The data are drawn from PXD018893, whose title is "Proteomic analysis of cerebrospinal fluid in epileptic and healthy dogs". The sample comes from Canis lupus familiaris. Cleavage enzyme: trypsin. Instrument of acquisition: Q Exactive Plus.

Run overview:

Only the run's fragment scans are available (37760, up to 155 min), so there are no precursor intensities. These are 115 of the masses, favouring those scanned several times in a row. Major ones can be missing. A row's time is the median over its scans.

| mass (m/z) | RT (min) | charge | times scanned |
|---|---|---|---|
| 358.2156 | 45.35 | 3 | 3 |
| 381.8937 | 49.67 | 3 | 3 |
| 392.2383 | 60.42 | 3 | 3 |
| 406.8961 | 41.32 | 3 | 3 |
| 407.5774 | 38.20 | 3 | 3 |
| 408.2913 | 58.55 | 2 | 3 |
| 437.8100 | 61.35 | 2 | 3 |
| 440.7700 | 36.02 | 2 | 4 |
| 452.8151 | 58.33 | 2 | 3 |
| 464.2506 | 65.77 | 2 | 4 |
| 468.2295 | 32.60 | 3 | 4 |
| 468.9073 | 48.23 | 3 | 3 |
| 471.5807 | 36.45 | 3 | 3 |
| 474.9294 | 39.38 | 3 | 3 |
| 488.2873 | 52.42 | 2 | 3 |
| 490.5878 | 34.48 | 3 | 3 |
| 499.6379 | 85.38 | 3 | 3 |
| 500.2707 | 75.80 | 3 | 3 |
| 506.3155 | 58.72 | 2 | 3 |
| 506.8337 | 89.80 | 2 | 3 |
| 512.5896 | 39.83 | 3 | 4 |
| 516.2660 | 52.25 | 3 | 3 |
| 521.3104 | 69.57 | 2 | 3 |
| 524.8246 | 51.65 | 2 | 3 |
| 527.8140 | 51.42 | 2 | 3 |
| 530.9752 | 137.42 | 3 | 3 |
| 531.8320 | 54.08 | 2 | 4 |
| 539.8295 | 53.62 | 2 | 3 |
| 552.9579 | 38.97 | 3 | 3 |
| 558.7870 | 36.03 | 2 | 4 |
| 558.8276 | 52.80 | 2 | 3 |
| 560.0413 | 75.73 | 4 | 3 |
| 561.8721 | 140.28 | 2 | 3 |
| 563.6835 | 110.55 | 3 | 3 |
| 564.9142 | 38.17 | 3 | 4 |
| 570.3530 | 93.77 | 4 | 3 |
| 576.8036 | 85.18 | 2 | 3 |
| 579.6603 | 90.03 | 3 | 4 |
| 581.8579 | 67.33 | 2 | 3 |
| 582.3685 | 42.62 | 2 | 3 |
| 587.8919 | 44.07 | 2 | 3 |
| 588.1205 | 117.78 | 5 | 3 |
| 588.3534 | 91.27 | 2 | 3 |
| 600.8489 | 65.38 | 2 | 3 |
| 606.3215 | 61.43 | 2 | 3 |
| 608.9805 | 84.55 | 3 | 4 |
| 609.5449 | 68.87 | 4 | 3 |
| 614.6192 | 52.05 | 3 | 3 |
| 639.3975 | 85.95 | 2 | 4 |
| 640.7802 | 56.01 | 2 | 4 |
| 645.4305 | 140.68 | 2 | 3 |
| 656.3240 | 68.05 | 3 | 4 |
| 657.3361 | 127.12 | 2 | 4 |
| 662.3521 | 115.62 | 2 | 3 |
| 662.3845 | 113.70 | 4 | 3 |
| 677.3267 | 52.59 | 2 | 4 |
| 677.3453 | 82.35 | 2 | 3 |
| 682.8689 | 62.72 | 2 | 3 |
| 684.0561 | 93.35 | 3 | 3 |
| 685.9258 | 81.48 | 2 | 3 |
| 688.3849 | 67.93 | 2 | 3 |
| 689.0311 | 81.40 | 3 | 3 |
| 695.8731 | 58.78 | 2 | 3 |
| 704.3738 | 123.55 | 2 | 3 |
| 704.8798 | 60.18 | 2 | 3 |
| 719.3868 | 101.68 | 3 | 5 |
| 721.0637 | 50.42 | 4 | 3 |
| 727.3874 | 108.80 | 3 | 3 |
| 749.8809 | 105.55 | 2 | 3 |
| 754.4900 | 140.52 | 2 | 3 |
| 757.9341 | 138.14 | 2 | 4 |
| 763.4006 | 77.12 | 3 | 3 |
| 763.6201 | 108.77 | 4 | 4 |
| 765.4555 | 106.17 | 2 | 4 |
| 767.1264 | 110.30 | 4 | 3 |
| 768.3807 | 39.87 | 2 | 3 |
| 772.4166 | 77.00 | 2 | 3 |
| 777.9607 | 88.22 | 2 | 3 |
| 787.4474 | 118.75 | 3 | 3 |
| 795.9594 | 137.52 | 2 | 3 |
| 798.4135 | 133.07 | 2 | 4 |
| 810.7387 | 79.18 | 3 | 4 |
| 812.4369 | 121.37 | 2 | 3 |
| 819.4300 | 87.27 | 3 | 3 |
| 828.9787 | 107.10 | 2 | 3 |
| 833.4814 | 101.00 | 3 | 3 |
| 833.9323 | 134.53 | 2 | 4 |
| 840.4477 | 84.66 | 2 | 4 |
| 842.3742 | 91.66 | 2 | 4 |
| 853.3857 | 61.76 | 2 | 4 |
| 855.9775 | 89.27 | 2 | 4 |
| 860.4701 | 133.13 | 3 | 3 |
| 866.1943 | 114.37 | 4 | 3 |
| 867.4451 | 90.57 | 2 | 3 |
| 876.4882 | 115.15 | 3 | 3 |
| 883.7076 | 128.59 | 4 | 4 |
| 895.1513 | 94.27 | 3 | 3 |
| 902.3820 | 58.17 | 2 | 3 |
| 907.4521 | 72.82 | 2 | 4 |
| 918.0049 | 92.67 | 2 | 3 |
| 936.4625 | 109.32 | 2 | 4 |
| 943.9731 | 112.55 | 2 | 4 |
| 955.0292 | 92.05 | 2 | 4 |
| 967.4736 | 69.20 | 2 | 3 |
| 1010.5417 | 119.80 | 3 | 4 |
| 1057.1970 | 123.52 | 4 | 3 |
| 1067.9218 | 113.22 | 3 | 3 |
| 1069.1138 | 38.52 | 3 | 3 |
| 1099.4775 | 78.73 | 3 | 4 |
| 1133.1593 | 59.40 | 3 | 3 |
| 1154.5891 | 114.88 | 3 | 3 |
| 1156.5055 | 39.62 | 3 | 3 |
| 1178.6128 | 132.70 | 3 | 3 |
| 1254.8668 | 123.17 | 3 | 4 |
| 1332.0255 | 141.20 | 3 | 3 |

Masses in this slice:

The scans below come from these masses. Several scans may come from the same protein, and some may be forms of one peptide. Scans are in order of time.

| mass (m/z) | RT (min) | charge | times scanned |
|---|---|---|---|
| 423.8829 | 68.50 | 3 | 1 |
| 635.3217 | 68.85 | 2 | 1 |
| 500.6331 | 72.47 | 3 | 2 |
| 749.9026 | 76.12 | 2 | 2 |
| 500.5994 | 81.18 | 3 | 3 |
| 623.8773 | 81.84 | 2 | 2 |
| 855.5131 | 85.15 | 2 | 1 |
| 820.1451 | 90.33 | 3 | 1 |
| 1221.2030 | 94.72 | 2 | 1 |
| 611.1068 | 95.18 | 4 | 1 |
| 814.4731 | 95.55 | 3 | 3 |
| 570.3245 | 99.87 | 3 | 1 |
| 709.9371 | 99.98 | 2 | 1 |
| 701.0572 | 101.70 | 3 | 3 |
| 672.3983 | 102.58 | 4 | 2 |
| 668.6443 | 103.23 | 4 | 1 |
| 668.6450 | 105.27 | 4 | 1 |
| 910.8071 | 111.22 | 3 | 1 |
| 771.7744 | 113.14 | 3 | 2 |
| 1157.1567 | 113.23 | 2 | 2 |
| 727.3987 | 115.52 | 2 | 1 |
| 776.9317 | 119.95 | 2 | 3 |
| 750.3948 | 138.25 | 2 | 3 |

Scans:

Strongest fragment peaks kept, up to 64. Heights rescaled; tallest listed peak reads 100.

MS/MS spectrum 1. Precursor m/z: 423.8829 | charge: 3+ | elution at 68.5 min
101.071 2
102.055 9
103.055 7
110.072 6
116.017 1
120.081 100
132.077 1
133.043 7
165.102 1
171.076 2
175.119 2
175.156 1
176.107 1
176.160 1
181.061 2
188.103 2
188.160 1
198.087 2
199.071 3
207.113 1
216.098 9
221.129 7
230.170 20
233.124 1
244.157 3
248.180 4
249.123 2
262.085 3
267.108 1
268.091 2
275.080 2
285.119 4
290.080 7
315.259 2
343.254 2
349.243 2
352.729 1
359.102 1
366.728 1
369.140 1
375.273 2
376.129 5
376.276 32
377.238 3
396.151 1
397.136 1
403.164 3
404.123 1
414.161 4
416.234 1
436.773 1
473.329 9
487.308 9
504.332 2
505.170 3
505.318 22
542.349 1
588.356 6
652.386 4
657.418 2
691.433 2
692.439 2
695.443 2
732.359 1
Candidate peptides:
1. TNC(+57.02)ELFEK(+229.16) (99%)
Protein: Albumin (ALB, P49822)
Assigned peaks: 102.055: E immonium, 120.081: F immonium, 133.043: C(cam) immonium, 188.103: a2, 198.087: b2-H2O, 199.071: b2-NH3, 216.098: b2, 230.170: cleaved tag, 244.157: y2-H2O++, 262.085: internal-C(+57.02)E-CO, 275.080: internal-NC(+57.02), 290.080: internal-C(+57.02)E, 359.102: b3-NH3, 376.129: b3, 376.276: y1, 403.164: internal-C(+57.02)EL, 404.123: internal-NC(+57.02)E, 487.308: y2-H2O, 505.170: b4, 505.318: y2, 652.386: y3

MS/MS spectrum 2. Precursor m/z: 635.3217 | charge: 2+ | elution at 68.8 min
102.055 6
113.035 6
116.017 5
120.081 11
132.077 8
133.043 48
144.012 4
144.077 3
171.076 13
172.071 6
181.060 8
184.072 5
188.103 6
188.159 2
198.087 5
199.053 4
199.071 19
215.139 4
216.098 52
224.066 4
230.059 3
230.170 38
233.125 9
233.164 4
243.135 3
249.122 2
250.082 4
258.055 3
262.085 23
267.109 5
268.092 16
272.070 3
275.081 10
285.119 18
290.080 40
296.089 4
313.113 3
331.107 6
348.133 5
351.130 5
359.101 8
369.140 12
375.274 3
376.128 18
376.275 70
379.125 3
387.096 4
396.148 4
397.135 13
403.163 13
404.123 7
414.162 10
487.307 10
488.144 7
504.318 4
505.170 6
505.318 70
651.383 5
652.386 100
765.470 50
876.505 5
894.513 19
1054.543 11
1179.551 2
The same neutral mass as scan 1, at another charge and at about the same time. Shared peaks include that scan's b2, b3, b4, y1, y2 and y3.
Candidate peptides:
1. TNC(+57.02)ELFEK(+229.16) (99%)
Protein: Albumin (ALB, P49822)
Assigned peaks: 102.055: E immonium, 120.081: F immonium, 133.043: C(cam) immonium, 188.103: a2, 198.087: b2-H2O, 199.071: b2-NH3, 215.139: internal-EL-CO, 216.098: b2, 230.170: cleaved tag, 243.135: internal-EL, 262.085: internal-C(+57.02)E-CO, 272.070: internal-C(+57.02)E-H2O, 275.081: internal-NC(+57.02), 290.080: internal-C(+57.02)E, 348.133: a3, 359.101: b3-NH3, 376.128: b3, 376.275: y1, 403.163: internal-C(+57.02)EL, 404.123: internal-NC(+57.02)E, 487.307: y2-H2O, 488.144: b4-NH3, 505.170: b4, 505.318: y2, 652.386: y3, 765.470: y4, 876.505: y5-H2O, 894.513: y5, 1054.543: y6

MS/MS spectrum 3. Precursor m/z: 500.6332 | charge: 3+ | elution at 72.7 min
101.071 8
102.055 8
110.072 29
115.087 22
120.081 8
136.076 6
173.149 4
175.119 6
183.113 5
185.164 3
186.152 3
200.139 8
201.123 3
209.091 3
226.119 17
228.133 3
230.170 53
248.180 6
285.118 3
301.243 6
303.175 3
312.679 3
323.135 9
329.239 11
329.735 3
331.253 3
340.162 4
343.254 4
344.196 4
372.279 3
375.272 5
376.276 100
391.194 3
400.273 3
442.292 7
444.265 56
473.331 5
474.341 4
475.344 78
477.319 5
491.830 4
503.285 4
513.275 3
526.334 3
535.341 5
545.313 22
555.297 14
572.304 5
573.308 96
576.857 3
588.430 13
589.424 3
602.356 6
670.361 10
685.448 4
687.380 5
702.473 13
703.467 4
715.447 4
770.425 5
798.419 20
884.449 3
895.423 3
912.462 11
Candidate peptides:
1. (+229.16)-VDEPQNLVK(+229.16) (99%)
Protein: Albumin (ALB, P49822)
Assigned peaks: 101.071: Q immonium, 102.055: E immonium, 200.139: internal-NL-CO, 226.119: internal-PQ, 228.133: internal-NL, 230.170: cleaved tag, 301.243: a1, 329.239: b1, 340.162: internal-PQN, 376.276: y1, 444.265: b2, 475.344: y2, 545.313: a3, 555.297: b3-H2O, 573.308: b3, 588.430: y3, 670.361: b4, 685.448: y4-NH3, 702.473: y4, 770.425: a5, 798.419: b5, 912.462: b6

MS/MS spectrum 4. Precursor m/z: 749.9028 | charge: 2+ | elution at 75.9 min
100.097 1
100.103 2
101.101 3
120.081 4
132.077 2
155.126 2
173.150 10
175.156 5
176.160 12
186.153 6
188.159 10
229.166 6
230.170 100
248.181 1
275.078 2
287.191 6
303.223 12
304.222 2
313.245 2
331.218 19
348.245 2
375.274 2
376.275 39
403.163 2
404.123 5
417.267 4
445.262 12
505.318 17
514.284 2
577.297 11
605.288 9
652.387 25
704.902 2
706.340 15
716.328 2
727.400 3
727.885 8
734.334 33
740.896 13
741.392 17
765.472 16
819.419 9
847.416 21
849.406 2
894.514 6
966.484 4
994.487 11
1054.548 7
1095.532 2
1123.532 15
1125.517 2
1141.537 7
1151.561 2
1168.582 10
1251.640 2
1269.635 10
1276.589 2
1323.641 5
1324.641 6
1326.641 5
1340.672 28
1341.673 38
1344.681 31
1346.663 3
Compared with scan 2, the neutral mass is about 229.16 Da heavier. The peaks in common include scan 2's y1, y2, y3, y4, y5 and y6. Shifted by that mass: scan 2's b2 to 445.262, b3 to 605.288, b4 to 734.334.
Candidate peptides:
1. (+229.16)-TNC(+57.02)ELFEK(+229.16) (99%)
Protein: Albumin (ALB, P49822)
Assigned peaks: 120.081: F immonium, 230.170: cleaved tag, 303.223: a1, 331.218: b1, 376.275: y1, 403.163: internal-C(+57.02)EL, 404.123: internal-NC(+57.02)E, 417.267: a2, 445.262: b2, 505.318: y2, 577.297: a3, 605.288: b3, 652.387: y3, 706.340: a4, 716.328: b4-H2O, 734.334: b4, 740.896: prec-H2O++, 741.392: prec-NH3++, 765.472: y4, 819.419: a5, 847.416: b5, 894.514: y5, 994.487: b6, 1054.548: y6, 1095.532: a7, 1123.532: b7, 1151.561: y7-NH3, 1168.582: y7

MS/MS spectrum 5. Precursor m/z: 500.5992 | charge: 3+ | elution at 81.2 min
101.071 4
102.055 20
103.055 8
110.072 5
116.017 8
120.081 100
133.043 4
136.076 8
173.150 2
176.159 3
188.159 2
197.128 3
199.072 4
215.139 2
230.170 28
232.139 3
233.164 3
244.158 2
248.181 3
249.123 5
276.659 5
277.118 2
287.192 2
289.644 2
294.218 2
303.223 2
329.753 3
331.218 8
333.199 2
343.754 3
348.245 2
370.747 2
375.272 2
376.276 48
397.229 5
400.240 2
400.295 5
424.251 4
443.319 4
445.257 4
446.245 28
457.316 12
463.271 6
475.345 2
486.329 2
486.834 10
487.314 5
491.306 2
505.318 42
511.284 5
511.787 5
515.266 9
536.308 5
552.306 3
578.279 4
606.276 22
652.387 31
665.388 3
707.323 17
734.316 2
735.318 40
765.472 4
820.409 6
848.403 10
Compared with scan 4, this peptide measures about 0.98 Da heavier. Shared peaks include scan 4's b1, y1, y2, y3 and y4. Moved by the same mass: scan 4's b2 to 446.245, b3 to 606.276, b4 to 735.318, b5 to 848.403.
Candidate peptides:
1. (+229.16)-TN(+0.98)C(+57.02)ELFEK(+229.16) (99%)
Protein: Albumin (ALB, P49822)
Assigned peaks: 102.055: E immonium, 120.081: F immonium, 133.043: C(cam) immonium, 230.170: cleaved tag, 244.158: y2-H2O++, 249.123: internal-FE-CO, 277.118: internal-FE, 303.223: a1, 331.218: b1, 376.276: y1, 446.245: b2, 505.318: y2, 578.279: a3, 606.276: b3, 652.387: y3, 707.323: a4, 735.318: b4, 765.472: y4, 820.409: a5, 848.403: b5

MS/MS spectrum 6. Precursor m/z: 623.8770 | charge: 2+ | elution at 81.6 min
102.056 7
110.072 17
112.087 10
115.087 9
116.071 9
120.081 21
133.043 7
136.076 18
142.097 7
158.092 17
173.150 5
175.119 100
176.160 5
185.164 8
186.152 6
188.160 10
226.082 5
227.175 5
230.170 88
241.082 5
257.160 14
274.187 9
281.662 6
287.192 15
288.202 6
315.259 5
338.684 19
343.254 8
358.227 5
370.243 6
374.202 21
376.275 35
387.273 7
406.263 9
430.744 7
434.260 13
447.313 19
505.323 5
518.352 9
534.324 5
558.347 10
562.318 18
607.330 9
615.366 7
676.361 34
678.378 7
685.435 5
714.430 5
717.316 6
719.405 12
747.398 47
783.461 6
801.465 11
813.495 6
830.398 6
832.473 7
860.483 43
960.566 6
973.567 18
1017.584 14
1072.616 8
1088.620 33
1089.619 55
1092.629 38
Candidate peptides:
1. (+229.16)-GFQNALLVR (50%)
2. (+229.16)-GFQNALIVR (50%)
These differ only by I and L, which have the same mass.
Protein: Albumin (ALB, P49822)
Assigned peaks for the leading candidate: 112.087: R-NH3 immonium, 120.081: F immonium, 158.092: y1-NH3, 175.119: y1, 227.175: internal-LL, 230.170: cleaved tag, 257.160: y2-NH3, 274.187: y2, 287.192: b1, 370.243: y3-NH3, 387.273: y3, 406.263: a2, 434.260: b2, 534.324: a3, 562.318: b3, 615.366: prec-NH3++, 676.361: b4, 685.435: y6, 719.405: a5, 747.398: b5, 813.495: y7, 860.483: b6, 960.566: y8, 973.567: b7

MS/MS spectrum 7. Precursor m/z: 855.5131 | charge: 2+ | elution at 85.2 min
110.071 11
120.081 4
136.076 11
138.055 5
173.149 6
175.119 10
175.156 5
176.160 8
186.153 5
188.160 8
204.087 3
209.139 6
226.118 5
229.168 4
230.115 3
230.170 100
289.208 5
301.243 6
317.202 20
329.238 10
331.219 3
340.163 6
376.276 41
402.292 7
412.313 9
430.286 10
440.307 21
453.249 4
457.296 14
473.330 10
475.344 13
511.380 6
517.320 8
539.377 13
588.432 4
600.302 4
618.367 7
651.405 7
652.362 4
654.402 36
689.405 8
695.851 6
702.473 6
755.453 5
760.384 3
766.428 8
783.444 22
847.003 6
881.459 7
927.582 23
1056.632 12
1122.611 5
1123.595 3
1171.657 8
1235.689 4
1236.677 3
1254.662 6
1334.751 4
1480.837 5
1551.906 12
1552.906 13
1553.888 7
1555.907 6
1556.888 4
Against scan 3, the neutral mass is about 210.13 Da heavier. Shared peaks include that scan's y1, y2, y3 and y4. Moved by the same mass: scan 3's b1 to 539.377 (b3 here), b2 to 654.402 (b4 here), b3 to 783.444 (b5 here), b6 to 1122.611 (b8 here).
Candidate peptides:
1. (+229.16)-PLVDEPQNLVK(+229.16) (99%)
Protein: Albumin (ALB, P49822)
Assigned peaks: 230.170: cleaved tag, 340.163: internal-PQN, 376.276: y1, 412.313: a2, 440.307: b2, 453.249: internal-PQNL, 475.344: y2, 511.380: a3, 539.377: b3, 588.432: y3, 654.402: b4, 702.473: y4, 755.453: a5, 783.444: b5, 847.003: prec-NH3++, 927.582: y6, 1056.632: y7, 1122.611: b8, 1171.657: y8, 1235.689: b9, 1334.751: b10

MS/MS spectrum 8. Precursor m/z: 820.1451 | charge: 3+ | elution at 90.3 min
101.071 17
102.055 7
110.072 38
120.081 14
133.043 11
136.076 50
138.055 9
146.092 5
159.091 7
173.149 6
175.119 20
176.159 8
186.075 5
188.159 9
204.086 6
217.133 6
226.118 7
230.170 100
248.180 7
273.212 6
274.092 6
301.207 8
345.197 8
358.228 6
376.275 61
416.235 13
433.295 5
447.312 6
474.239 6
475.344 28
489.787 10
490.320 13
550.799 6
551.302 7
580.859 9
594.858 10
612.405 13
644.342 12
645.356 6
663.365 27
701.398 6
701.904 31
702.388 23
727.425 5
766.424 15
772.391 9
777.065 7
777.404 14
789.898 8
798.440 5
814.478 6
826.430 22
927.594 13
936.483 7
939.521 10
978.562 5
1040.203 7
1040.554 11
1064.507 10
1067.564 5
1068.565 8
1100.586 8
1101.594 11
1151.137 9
Candidate peptides:
1. (+229.16)-DEFK(+229.16)PLVDEPQNLVK(+229.16) (99%)
Protein: Albumin (ALB, P49822)
Assigned peaks: 101.071: Q immonium, 102.055: E immonium, 120.081: F immonium, 230.170: cleaved tag, 345.197: b1, 376.275: y1, 474.239: b2, 475.344: y2, 489.787: b4++, 594.858: b6++, 701.904: b8++, 766.424: b9++, 978.562: b4

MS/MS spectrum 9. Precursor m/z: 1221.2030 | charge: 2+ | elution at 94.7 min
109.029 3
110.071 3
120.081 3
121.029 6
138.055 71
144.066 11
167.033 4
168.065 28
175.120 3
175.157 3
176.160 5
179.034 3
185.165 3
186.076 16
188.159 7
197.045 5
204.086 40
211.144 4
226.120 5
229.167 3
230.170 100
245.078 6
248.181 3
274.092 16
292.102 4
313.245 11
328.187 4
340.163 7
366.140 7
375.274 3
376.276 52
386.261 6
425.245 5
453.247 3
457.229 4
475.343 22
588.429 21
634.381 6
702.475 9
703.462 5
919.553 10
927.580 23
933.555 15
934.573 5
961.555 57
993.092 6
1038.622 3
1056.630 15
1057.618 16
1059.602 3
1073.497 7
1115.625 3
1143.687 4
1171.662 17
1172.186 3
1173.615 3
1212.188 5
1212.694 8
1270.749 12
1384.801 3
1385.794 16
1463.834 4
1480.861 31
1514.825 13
Relative to scan 8, this peptide measures about 17.02 Da lighter. Shared peaks include scan 8's y1 and y2. Moved by the same mass: scan 8's b2 to 457.229 (b4 here), b4 to 961.555 (b6 here).
Candidate peptides:
1. VLDEFK(+229.16)PLVDEPQNLVK(+229.16) (99%)
Protein: Albumin (ALB, P49822)
Assigned peaks: 120.081: F immonium, 185.165: a2, 211.144: internal-PL, 226.120: internal-PQ, 230.170: cleaved tag, 245.078: internal-DE, 328.187: b3, 340.163: internal-PQN, 376.276: y1, 453.247: internal-PQNL, 457.229: b4, 475.343: y2, 588.429: y3, 634.381: internal-EFK(+229.16), 702.475: y4, 919.553: y12++, 927.580: y6, 933.555: a6, 961.555: b6, 993.092: y13++, 1038.622: y7-H2O, 1056.630: y7, 1057.618: y14++, 1171.662: y8, 1212.188: prec-H2O++, 1212.694: prec-NH3++, 1270.749: b9, 1385.794: b10, 1463.834: y11-NH3, 1480.861: y11, 1514.825: b11

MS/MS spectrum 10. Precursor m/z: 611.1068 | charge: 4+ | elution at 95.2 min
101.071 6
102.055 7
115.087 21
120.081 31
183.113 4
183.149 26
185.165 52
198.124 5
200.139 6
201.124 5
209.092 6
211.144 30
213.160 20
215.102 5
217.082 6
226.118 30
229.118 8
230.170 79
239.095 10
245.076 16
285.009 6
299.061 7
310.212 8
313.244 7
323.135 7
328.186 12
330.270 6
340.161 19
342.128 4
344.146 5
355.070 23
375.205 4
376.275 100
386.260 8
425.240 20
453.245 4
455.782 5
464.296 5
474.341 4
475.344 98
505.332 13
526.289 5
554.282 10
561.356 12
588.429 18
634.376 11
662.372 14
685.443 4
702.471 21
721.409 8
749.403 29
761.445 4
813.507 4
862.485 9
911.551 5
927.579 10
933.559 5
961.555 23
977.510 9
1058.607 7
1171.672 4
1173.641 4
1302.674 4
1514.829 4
The same neutral mass as scan 9, at another charge and at about the same time. Shared peaks include that scan's b3, b6, b11, y1, y2, y3, y4 and y6.
Candidate peptides:
1. VLDEFK(+229.16)PLVDEPQNLVK(+229.16) (99%)
Protein: Albumin (ALB, P49822)
Assigned peaks: 101.071: Q immonium, 102.055: E immonium, 120.081: F immonium, 183.149: internal-PL-CO, 185.165: a2, 198.124: internal-PQ-CO, 201.124: internal-LD-CO, 211.144: internal-PL, 213.160: b2, 215.102: internal-VD, 217.082: internal-DE-CO, 226.118: internal-PQ, 229.118: internal-LD, 230.170: cleaved tag, 245.076: internal-DE, 310.212: internal-PLV, 328.186: b3, 340.161: internal-PQN, 342.128: internal-DEP, 344.146: internal-VDE, 376.275: y1, 425.240: internal-PLVD, 453.245: internal-PQNL, 455.782: y6-NH3++, 464.296: y6++, 475.344: y2, 505.332: internal-FK(+229.16), 554.282: internal-PLVDE, 588.429: y3, 634.376: internal-EFK(+229.16), 685.443: y4-NH3, 702.471: y4, 749.403: b11-NH3++, 813.507: y5-NH3, 927.579: y6, 933.559: a6, 961.555: b6, 1058.607: b7, 1514.829: b11

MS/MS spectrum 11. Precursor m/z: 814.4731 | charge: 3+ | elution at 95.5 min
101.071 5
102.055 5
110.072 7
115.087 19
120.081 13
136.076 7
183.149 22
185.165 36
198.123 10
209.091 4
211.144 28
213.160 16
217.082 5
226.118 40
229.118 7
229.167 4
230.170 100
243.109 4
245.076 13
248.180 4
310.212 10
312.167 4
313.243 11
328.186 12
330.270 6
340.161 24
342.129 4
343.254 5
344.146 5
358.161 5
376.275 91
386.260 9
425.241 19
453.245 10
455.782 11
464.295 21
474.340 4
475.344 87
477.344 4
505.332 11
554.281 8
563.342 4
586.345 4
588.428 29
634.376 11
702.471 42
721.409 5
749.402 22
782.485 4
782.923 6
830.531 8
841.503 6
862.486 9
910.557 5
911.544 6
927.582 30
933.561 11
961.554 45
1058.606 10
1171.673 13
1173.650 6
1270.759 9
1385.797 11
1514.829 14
Same neutral mass as scan 10, at another charge and at about the same time. The peaks in common include scan 10's b7, b11, y1, y2, y3, y4, y6 and y6++.
Candidate peptides:
1. VLDEFK(+229.16)PLVDEPQNLVK(+229.16) (99%)
Protein: Albumin (ALB, P49822)
Assigned peaks: 101.071: Q immonium, 102.055: E immonium, 120.081: F immonium, 183.149: internal-PL-CO, 185.165: a2, 198.123: internal-PQ-CO, 211.144: internal-PL, 213.160: b2, 217.082: internal-DE-CO, 226.118: internal-PQ, 229.118: internal-LD, 230.170: cleaved tag, 243.109: internal-QN, 245.076: internal-DE, 310.212: internal-PLV, 328.186: b3, 340.161: internal-PQN, 342.129: internal-DEP, 344.146: internal-VDE, 358.161: internal-LDE, 376.275: y1, 425.241: internal-PLVD, 453.245: internal-PQNL, 455.782: y6-NH3++, 464.295: y6++, 475.344: y2, 505.332: internal-FK(+229.16), 554.281: internal-PLVDE, 586.345: b8++, 588.428: y3, 634.376: internal-EFK(+229.16), 702.471: y4, 749.402: b11-NH3++, 830.531: y5, 910.557: y6-NH3, 927.582: y6, 933.561: a6, 961.554: b6, 1058.606: b7, 1270.759: b9, 1385.797: b10, 1514.829: b11

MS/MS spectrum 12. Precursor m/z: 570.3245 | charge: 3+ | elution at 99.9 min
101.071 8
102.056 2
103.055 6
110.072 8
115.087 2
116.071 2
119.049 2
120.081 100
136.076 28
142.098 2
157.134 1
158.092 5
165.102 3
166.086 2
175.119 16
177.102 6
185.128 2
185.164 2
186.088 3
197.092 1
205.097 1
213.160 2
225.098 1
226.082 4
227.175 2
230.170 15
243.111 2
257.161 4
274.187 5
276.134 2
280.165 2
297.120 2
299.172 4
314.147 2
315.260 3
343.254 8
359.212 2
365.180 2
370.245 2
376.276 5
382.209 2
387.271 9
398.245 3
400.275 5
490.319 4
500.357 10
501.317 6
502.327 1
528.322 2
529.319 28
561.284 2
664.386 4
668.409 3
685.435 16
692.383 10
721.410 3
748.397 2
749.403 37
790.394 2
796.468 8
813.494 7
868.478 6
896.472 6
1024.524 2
Candidate peptides:
1. (+229.16)-LGEYGFQNALLVR (50%)
2. (+229.16)-LGEYGFQNALIVR (50%)
These differ only by I and L, which have the same mass.
Protein: Albumin (ALB, P49822)
Assigned peaks for the leading candidate: 101.071: Q immonium, 102.056: E immonium, 120.081: F immonium, 136.076: Y immonium, 157.134: internal-AL-CO, 158.092: y1-NH3, 175.119: y1, 177.102: internal-GF-CO, 185.128: internal-AL, 185.164: internal-LV-CO, 186.088: internal-NA, 205.097: internal-GF, 213.160: internal-LV, 227.175: internal-LL, 230.170: cleaved tag, 243.111: internal-QN, 257.161: y2-NH3, 274.187: y2, 276.134: internal-FQ, 299.172: internal-NAL, 314.147: internal-QNA, 315.260: a1, 343.254: b1, 370.245: y3-NH3, 387.271: y3, 400.275: b2, 500.357: y4, 529.319: b3, 664.386: a4, 668.409: y6-NH3, 685.435: y6, 692.383: b4, 721.410: a5, 749.403: b5, 796.468: y7-NH3, 813.494: y7, 868.478: a6, 896.472: b6, 1024.524: b7

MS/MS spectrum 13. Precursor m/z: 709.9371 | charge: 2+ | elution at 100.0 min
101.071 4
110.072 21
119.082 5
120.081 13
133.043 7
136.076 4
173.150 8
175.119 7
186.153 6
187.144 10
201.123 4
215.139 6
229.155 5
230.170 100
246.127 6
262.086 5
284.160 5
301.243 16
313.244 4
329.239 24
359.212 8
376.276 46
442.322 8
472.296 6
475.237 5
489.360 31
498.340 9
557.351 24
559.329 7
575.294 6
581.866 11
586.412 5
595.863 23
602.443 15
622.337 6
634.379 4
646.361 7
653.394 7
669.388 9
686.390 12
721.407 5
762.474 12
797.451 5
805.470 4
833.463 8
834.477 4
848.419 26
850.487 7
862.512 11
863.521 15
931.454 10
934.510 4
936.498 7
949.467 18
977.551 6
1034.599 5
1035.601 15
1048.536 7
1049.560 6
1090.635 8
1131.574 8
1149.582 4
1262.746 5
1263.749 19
Candidate peptides:
1. (+229.16)-VLDEFK(+229.16)PL (98%)
Protein: Albumin (ALB, P49822)
Assigned peaks: 120.081: F immonium, 229.155: y2, 230.170: cleaved tag, 301.243: a1, 329.239: b1, 442.322: b2, 557.351: b3, 586.412: y3, 595.863: b6++, 634.379: internal-EFK(+229.16), 686.390: b4, 805.470: a5, 833.463: b5, 977.551: y6, 1090.635: y7

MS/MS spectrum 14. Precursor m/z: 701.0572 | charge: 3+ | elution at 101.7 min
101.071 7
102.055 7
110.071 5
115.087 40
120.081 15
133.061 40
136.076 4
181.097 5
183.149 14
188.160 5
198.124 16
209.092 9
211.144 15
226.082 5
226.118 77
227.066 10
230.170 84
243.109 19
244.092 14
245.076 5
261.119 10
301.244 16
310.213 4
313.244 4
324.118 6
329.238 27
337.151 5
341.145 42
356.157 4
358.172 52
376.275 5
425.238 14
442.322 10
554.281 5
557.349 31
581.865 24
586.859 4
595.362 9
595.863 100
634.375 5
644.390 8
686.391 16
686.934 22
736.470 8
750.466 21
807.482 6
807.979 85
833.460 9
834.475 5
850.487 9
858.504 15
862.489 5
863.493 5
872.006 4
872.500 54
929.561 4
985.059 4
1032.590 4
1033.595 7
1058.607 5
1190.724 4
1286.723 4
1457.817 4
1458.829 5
Compared with scan 13, the neutral mass is about 682.29 Da heavier. Shared peaks include scan 13's b1, b2, b3, b4, b5 and b6++.
Candidate peptides:
1. (+229.16)-VLDEFK(+229.16)PLVDEPQN (99%)
Protein: Albumin (ALB, P49822)
Assigned peaks: 101.071: Q immonium, 102.055: E immonium, 120.081: F immonium, 133.061: y1, 183.149: internal-PL-CO, 198.124: internal-PQ-CO, 211.144: internal-PL, 226.118: internal-PQ, 227.066: internal-DE-H2O, 230.170: cleaved tag, 243.109: y2-H2O, 244.092: y2-NH3, 245.076: internal-DE, 261.119: y2, 301.244: a1, 310.213: internal-PLV, 329.238: b1, 341.145: y3-NH3, 358.172: y3, 425.238: internal-PLVD, 442.322: b2, 554.281: internal-PLVDE, 557.349: b3, 586.859: b6-H2O++, 595.863: b6++, 634.375: internal-EFK(+229.16), 644.390: b7++, 686.391: b4, 750.466: b9++, 807.979: b10++, 833.460: b5, 863.493: b11-H2O++, 872.500: b11++, 985.059: b13++, 1190.724: b6

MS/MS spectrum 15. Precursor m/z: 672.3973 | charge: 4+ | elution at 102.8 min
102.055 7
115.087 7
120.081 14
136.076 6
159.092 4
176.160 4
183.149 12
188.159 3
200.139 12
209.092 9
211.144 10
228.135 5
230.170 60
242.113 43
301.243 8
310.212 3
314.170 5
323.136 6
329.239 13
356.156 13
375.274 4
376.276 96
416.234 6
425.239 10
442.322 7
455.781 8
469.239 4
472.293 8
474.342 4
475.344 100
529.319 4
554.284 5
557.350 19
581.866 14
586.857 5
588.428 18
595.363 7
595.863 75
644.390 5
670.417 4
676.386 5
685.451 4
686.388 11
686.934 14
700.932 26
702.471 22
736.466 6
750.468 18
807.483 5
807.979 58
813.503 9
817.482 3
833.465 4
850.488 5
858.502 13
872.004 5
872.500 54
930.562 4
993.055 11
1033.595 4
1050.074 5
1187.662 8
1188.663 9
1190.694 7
Against scan 10, this peptide measures about 245.16 Da heavier. Recurring here: scan 10's y1, y2, y3 and y4.
Candidate peptides:
1. (+229.16)-VLDEFK(+229.16)PLVDEP(+15.99)QNLVK(+229.16) (75%)
Protein: Albumin (ALB, P49822), if the peptide is right
Assigned peaks: 102.055: E immonium, 120.081: F immonium, 183.149: internal-PL-CO, 200.139: internal-NL-CO, 211.144: internal-PL, 228.135: internal-NL, 230.170: cleaved tag, 242.113: internal-P(+15.99)Q, 301.243: a1, 310.212: internal-PLV, 329.239: b1, 356.156: internal-P(+15.99)QN, 376.276: y1, 425.239: internal-PLVD, 442.322: b2, 469.239: internal-P(+15.99)QNL, 472.293: y6++, 475.344: y2, 554.284: internal-PLVDE, 557.350: b3, 586.857: b6-H2O++, 588.428: y3, 595.863: b6++, 644.390: b7++, 685.451: y4-NH3, 686.388: b4, 700.932: b8++, 702.471: y4, 750.468: b9++, 807.979: b10++, 813.503: y5-NH3, 833.465: b5, 872.500: b11++, 993.055: b13++, 1050.074: b14++

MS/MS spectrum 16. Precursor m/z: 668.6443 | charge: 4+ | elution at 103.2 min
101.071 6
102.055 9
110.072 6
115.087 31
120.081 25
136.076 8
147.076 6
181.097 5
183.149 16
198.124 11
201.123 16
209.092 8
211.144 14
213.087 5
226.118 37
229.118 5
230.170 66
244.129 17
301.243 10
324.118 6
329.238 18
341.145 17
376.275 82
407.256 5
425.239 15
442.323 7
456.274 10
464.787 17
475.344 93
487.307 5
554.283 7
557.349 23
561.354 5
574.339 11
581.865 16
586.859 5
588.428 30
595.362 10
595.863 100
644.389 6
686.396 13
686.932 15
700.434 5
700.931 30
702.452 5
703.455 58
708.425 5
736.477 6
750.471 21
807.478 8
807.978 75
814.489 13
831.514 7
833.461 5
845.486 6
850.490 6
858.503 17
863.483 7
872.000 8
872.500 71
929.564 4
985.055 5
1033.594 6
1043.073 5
Compared with scan 10, this peptide measures about 230.15 Da heavier. The peaks in common include scan 10's y1, y2 and y3.
Candidate peptides:
1. (+229.16)-VLDEFK(+229.16)PLVDEPQN(+0.98)LVK(+229.16) (99%)
Protein: Albumin (ALB, P49822)
Assigned peaks: 101.071: Q immonium, 102.055: E immonium, 120.081: F immonium, 183.149: internal-PL-CO, 198.124: internal-PQ-CO, 201.123: internal-LD-CO, 211.144: internal-PL, 226.118: internal-PQ, 229.118: internal-LD, 230.170: cleaved tag, 301.243: a1, 329.238: b1, 341.145: internal-PQN(+0.98), 376.275: y1, 425.239: internal-PLVD, 442.323: b2, 456.274: y6-NH3++, 464.787: y6++, 475.344: y2, 554.283: internal-PLVDE, 557.349: b3, 586.859: b6-H2O++, 588.428: y3, 595.863: b6++, 644.389: b7++, 686.396: b4, 700.931: b8++, 703.455: y4, 750.471: b9++, 807.978: b10++, 814.489: y5-NH3, 831.514: y5, 833.461: b5, 872.500: b11++, 985.055: b13++

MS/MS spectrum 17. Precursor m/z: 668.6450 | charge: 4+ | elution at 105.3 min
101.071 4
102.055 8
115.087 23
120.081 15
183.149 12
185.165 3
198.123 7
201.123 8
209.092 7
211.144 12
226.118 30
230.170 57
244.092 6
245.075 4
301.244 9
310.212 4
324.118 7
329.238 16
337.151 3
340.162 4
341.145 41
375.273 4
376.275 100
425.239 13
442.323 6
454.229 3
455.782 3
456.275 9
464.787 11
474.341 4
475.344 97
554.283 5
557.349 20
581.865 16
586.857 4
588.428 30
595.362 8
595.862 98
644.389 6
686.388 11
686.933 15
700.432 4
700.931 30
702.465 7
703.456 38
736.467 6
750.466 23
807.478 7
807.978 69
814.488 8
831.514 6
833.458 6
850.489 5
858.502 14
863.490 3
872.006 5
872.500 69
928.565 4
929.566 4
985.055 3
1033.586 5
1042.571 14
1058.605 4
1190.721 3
The same precursor as scan 16, but 2 min later. Recurring here: that scan's b11++, b13++, y1, y2, y3, y4, y5 and y6++.
Candidate peptides:
1. (+229.16)-VLDEFK(+229.16)PLVDEPQN(+0.98)LVK(+229.16) (98%)
Protein: Albumin (ALB, P49822)
Assigned peaks: 101.071: Q immonium, 102.055: E immonium, 120.081: F immonium, 183.149: internal-PL-CO, 198.123: internal-PQ-CO, 211.144: internal-PL, 226.118: internal-PQ, 230.170: cleaved tag, 244.092: internal-QN(+0.98), 245.075: internal-DE, 301.244: a1, 310.212: internal-PLV, 329.238: b1, 341.145: internal-PQN(+0.98), 376.275: y1, 425.239: internal-PLVD, 442.323: b2, 454.229: internal-PQN(+0.98)L, 456.275: y6-NH3++, 464.787: y6++, 475.344: y2, 554.283: internal-PLVDE, 557.349: b3, 586.857: b6-H2O++, 588.428: y3, 595.862: b6++, 644.389: b7++, 686.388: b4, 700.931: b8++, 703.456: y4, 750.466: b9++, 807.978: b10++, 814.488: y5-NH3, 831.514: y5, 833.458: b5, 863.490: b11-H2O++, 872.500: b11++, 928.565: y6, 929.566: y6 13C, 985.055: b13++, 1042.571: b14++, 1190.721: b6

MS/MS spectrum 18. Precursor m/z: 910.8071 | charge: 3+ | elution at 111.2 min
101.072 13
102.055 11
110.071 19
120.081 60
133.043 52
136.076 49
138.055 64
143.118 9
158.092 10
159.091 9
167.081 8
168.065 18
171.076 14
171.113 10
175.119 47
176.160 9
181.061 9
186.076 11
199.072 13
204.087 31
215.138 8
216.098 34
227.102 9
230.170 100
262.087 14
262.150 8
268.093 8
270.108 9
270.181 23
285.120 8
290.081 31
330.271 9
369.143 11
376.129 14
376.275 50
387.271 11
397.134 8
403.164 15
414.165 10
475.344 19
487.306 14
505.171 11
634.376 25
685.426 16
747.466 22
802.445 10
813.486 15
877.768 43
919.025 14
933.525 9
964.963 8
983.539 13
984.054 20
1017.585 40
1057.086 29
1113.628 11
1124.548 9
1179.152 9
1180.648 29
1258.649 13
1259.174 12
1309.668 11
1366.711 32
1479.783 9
Relative to scan 2, this peptide measures about 1460.77 Da heavier. Recurring here: that scan's b2, b3 and b4.
Candidate peptides:
1. TNC(+57.02)ELFEK(+229.16)LGEYGFQNALLVR (99%)
Protein: Albumin (ALB, P49822)
Assigned peaks: 101.072: Q immonium, 102.055: E immonium, 120.081: F immonium, 133.043: C(cam) immonium, 136.076: Y immonium, 158.092: y1-NH3, 175.119: y1, 199.072: b2-NH3, 216.098: b2, 230.170: cleaved tag, 376.129: b3, 387.271: y3, 403.164: internal-C(+57.02)EL, 505.171: b4, 634.376: internal-FEK(+229.16), 813.486: y7, 919.025: y14++, 1017.585: y9, 1057.086: y16++, 1113.628: y17++, 1180.648: y10, 1366.711: y12, 1479.783: y13

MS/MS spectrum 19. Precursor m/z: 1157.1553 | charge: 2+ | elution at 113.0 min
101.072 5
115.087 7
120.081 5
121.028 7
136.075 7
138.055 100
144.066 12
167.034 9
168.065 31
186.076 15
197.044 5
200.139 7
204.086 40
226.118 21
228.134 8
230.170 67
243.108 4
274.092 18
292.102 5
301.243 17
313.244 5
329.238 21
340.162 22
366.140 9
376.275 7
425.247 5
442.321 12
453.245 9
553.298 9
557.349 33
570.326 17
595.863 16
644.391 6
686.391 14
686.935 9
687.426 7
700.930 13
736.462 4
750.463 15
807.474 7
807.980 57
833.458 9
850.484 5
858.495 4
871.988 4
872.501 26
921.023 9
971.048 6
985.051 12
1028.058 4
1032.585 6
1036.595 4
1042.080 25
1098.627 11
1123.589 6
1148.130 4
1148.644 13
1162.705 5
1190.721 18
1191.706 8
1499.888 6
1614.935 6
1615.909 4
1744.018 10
Against scan 14, this peptide measures about 212.15 Da heavier. Shared peaks include that scan's b3, b4, b5, b6, b9++, b10++, b11++ and b13++. Shifted by that mass: that scan's y3 to 570.326 (y5 here).
Candidate peptides:
1. (+229.16)-VLDEFK(+229.16)PLVDEPQNLV (99%)
Protein: Albumin (ALB, P49822)
Assigned peaks: 101.072: Q immonium, 120.081: F immonium, 200.139: internal-NL-CO, 226.118: internal-PQ, 228.134: internal-NL, 230.170: cleaved tag, 243.108: internal-QN, 301.243: a1, 329.238: b1, 340.162: internal-PQN, 442.321: b2, 453.245: internal-PQNL, 553.298: y5-NH3, 557.349: b3, 570.326: y5, 686.391: b4, 700.930: b8++, 750.463: b9++, 807.980: b10++, 833.458: b5, 872.501: b11++, 921.023: b12++, 985.051: b13++, 1042.080: b14++, 1098.627: b15++, 1123.589: y10, 1148.644: prec-NH3++, 1190.721: b6, 1614.935: b10, 1744.018: b11

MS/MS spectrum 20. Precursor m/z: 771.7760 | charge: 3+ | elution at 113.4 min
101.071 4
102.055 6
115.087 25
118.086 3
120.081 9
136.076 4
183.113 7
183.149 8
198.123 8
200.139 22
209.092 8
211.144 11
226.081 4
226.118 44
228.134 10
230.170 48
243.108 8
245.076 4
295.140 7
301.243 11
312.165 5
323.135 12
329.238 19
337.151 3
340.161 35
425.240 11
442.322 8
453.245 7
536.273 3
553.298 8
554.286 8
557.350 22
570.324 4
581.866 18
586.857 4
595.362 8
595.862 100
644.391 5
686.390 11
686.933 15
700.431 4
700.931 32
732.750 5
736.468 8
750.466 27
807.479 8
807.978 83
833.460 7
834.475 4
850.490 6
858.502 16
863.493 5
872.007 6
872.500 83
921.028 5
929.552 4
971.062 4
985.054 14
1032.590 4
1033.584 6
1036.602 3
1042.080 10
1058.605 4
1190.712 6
Same neutral mass as scan 19, in a different charge state and at about the same time. Recurring here: that scan's b8++, b9++, b10++, b11++, b12++, b13++, b14++ and y5.
Candidate peptides:
1. (+229.16)-VLDEFK(+229.16)PLVDEPQNLV (99%)
Protein: Albumin (ALB, P49822)
Assigned peaks: 101.071: Q immonium, 102.055: E immonium, 118.086: y1, 120.081: F immonium, 183.149: internal-PL-CO, 198.123: internal-PQ-CO, 200.139: internal-NL-CO, 211.144: internal-PL, 226.118: internal-PQ, 228.134: internal-NL, 230.170: cleaved tag, 243.108: internal-QN, 245.076: internal-DE, 301.243: a1, 329.238: b1, 340.161: internal-PQN, 425.240: internal-PLVD, 442.322: b2, 453.245: internal-PQNL, 553.298: y5-NH3, 554.286: internal-PLVDE, 557.350: b3, 570.324: y5, 586.857: b6-H2O++, 595.862: b6++, 644.391: b7++, 686.390: b4, 700.931: b8++, 750.466: b9++, 807.978: b10++, 833.460: b5, 863.493: b11-H2O++, 872.500: b11++, 921.028: b12++, 985.054: b13++, 1042.080: b14++, 1190.712: b6

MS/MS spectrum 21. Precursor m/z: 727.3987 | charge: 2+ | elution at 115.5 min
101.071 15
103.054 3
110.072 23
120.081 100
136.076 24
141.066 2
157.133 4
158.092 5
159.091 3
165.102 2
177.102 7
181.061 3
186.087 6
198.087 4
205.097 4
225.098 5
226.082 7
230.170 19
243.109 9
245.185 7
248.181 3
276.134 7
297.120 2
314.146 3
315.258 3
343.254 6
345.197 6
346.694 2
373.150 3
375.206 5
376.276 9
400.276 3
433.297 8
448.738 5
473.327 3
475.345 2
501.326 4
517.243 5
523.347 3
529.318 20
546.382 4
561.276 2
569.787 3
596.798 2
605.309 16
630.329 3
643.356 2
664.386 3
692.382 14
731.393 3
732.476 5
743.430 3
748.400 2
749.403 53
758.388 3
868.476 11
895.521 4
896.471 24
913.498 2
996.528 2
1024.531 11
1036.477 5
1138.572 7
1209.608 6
Candidate peptides:
1. (+229.16)-LGEYGFQNALL (50%)
2. (+229.16)-LGEYGFQNALI (50%)
These differ only by I and L, which have the same mass.
Protein: Albumin (ALB, P49822)
Assigned peaks for the leading candidate: 101.071: Q immonium, 120.081: F immonium, 136.076: Y immonium, 158.092: internal-NA-CO, 177.102: internal-GF-CO, 186.087: internal-NA, 205.097: internal-GF, 230.170: cleaved tag, 243.109: internal-QN, 245.185: y2, 276.134: internal-FQ, 314.146: internal-QNA, 315.258: a1, 343.254: b1, 400.276: b2, 501.326: a3, 529.318: b3, 664.386: a4, 692.382: b4, 731.393: b5-H2O, 749.403: b5, 868.476: a6, 896.471: b6, 1024.531: b7, 1138.572: b8, 1209.608: b9

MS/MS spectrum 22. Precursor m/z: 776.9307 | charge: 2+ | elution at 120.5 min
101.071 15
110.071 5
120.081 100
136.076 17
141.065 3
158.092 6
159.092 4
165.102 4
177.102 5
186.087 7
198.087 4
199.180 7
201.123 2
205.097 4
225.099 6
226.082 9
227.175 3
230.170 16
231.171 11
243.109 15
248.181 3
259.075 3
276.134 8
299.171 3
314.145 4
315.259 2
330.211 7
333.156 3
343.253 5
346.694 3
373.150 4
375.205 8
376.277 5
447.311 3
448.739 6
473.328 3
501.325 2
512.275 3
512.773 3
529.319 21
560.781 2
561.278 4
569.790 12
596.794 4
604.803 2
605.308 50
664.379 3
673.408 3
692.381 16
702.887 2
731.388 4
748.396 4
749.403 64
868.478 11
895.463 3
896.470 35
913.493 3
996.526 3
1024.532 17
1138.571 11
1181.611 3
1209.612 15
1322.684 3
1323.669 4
Candidate peptides:
1. (+229.16)-LGEYGFQNALLV (50%)
2. (+229.16)-LGEYGFQNALIV (50%)
These differ only by I and L, which have the same mass.
Protein: Albumin (ALB, P49822)
Assigned peaks for the leading candidate: 101.071: Q immonium, 120.081: F immonium, 136.076: Y immonium, 158.092: internal-NA-CO, 177.102: internal-GF-CO, 186.087: internal-NA, 199.180: internal-LL-CO, 205.097: internal-GF, 227.175: internal-LL, 230.170: cleaved tag, 231.171: y2, 243.109: internal-QN, 276.134: internal-FQ, 299.171: internal-NAL, 314.145: internal-QNA, 315.259: a1, 333.156: internal-GFQ, 343.253: b1, 501.325: a3, 529.319: b3, 692.381: b4, 731.388: b5-H2O, 749.403: b5, 868.478: a6, 896.470: b6, 1024.532: b7, 1138.571: b8, 1181.611: a9, 1209.612: b9, 1322.684: b10

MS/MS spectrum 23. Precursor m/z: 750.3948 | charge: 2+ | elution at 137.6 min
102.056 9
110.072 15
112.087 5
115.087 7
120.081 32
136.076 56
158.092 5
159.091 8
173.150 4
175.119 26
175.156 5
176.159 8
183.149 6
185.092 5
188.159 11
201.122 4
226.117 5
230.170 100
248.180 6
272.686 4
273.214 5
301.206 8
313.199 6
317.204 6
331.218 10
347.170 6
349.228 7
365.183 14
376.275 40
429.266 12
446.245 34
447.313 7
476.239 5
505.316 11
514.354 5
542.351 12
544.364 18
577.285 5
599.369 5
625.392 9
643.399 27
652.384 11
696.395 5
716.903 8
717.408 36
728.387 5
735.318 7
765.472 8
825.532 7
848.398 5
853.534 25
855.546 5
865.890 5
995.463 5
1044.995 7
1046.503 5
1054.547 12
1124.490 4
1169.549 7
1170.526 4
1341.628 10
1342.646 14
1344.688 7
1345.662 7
Same neutral mass as scan 5, in a different charge state, but 56 min later. The peaks in common include that scan's b1, b2, b4, b5, y1, y2, y3 and y4.
Candidate peptides:
1. (+229.16)-TN(+0.98)C(+57.02)ELFEK(+229.16) (99%)
Protein: Albumin (ALB, P49822)
Assigned peaks: 102.056: E immonium, 120.081: F immonium, 230.170: cleaved tag, 331.218: b1, 376.275: y1, 446.245: b2, 505.316: y2, 652.384: y3, 735.318: b4, 765.472: y4, 848.398: b5, 995.463: b6, 1054.547: y6

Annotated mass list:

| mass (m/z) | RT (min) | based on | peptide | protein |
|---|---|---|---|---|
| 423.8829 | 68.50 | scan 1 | TNC(+57.02)ELFEK(+229.16) | ALB |
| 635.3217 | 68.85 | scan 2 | TNC(+57.02)ELFEK(+229.16) | ALB |
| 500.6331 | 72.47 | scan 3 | (+229.16)-VDEPQNLVK(+229.16) | ALB |
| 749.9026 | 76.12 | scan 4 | (+229.16)-TNC(+57.02)ELFEK(+229.16) | ALB |
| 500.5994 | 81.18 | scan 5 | (+229.16)-TN(+0.98)C(+57.02)ELFEK(+229.16) | ALB |
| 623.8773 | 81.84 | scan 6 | (+229.16)-GFQNALLVR (I or L uncertain) | ALB |
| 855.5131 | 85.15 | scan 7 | (+229.16)-PLVDEPQNLVK(+229.16) | ALB |
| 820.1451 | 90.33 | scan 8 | (+229.16)-DEFK(+229.16)PLVDEPQNLVK(+229.16) | ALB |
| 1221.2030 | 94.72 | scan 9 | VLDEFK(+229.16)PLVDEPQNLVK(+229.16) | ALB |
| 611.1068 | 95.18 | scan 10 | VLDEFK(+229.16)PLVDEPQNLVK(+229.16) | ALB |
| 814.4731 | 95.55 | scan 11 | VLDEFK(+229.16)PLVDEPQNLVK(+229.16) | ALB |
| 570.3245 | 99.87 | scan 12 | (+229.16)-LGEYGFQNALLVR (I or L uncertain) | ALB |
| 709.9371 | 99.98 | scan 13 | (+229.16)-VLDEFK(+229.16)PL | ALB |
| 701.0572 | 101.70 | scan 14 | (+229.16)-VLDEFK(+229.16)PLVDEPQN | ALB |
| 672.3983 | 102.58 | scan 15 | (+229.16)-VLDEFK(+229.16)PLVDEP(+15.99)QNLVK(+229.16) (uncertain) | ALB, if the peptide is right |
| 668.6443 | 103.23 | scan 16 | (+229.16)-VLDEFK(+229.16)PLVDEPQN(+0.98)LVK(+229.16) | ALB |
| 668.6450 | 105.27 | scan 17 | (+229.16)-VLDEFK(+229.16)PLVDEPQN(+0.98)LVK(+229.16) | ALB |
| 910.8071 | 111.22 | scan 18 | TNC(+57.02)ELFEK(+229.16)LGEYGFQNALLVR | ALB |
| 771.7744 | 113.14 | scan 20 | (+229.16)-VLDEFK(+229.16)PLVDEPQNLV | ALB |
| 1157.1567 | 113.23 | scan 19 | (+229.16)-VLDEFK(+229.16)PLVDEPQNLV | ALB |
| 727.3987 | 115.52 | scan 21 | (+229.16)-LGEYGFQNALL (I or L uncertain) | ALB |
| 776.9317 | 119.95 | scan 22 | (+229.16)-LGEYGFQNALLV (I or L uncertain) | ALB |
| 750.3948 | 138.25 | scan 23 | (+229.16)-TN(+0.98)C(+57.02)ELFEK(+229.16) | ALB |

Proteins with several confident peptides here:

- Scans 1, 2, 3, 4, 5, 6, 7, 8, 9, 10, 11, 12, 13, 14, 16, 17, 18, 19, 20, 21, 22 and 23: 13 peptides of Albumin (ALB, P49822). These scans cover residues 397-434 of its 608 residues. Scan 15 may belong here too.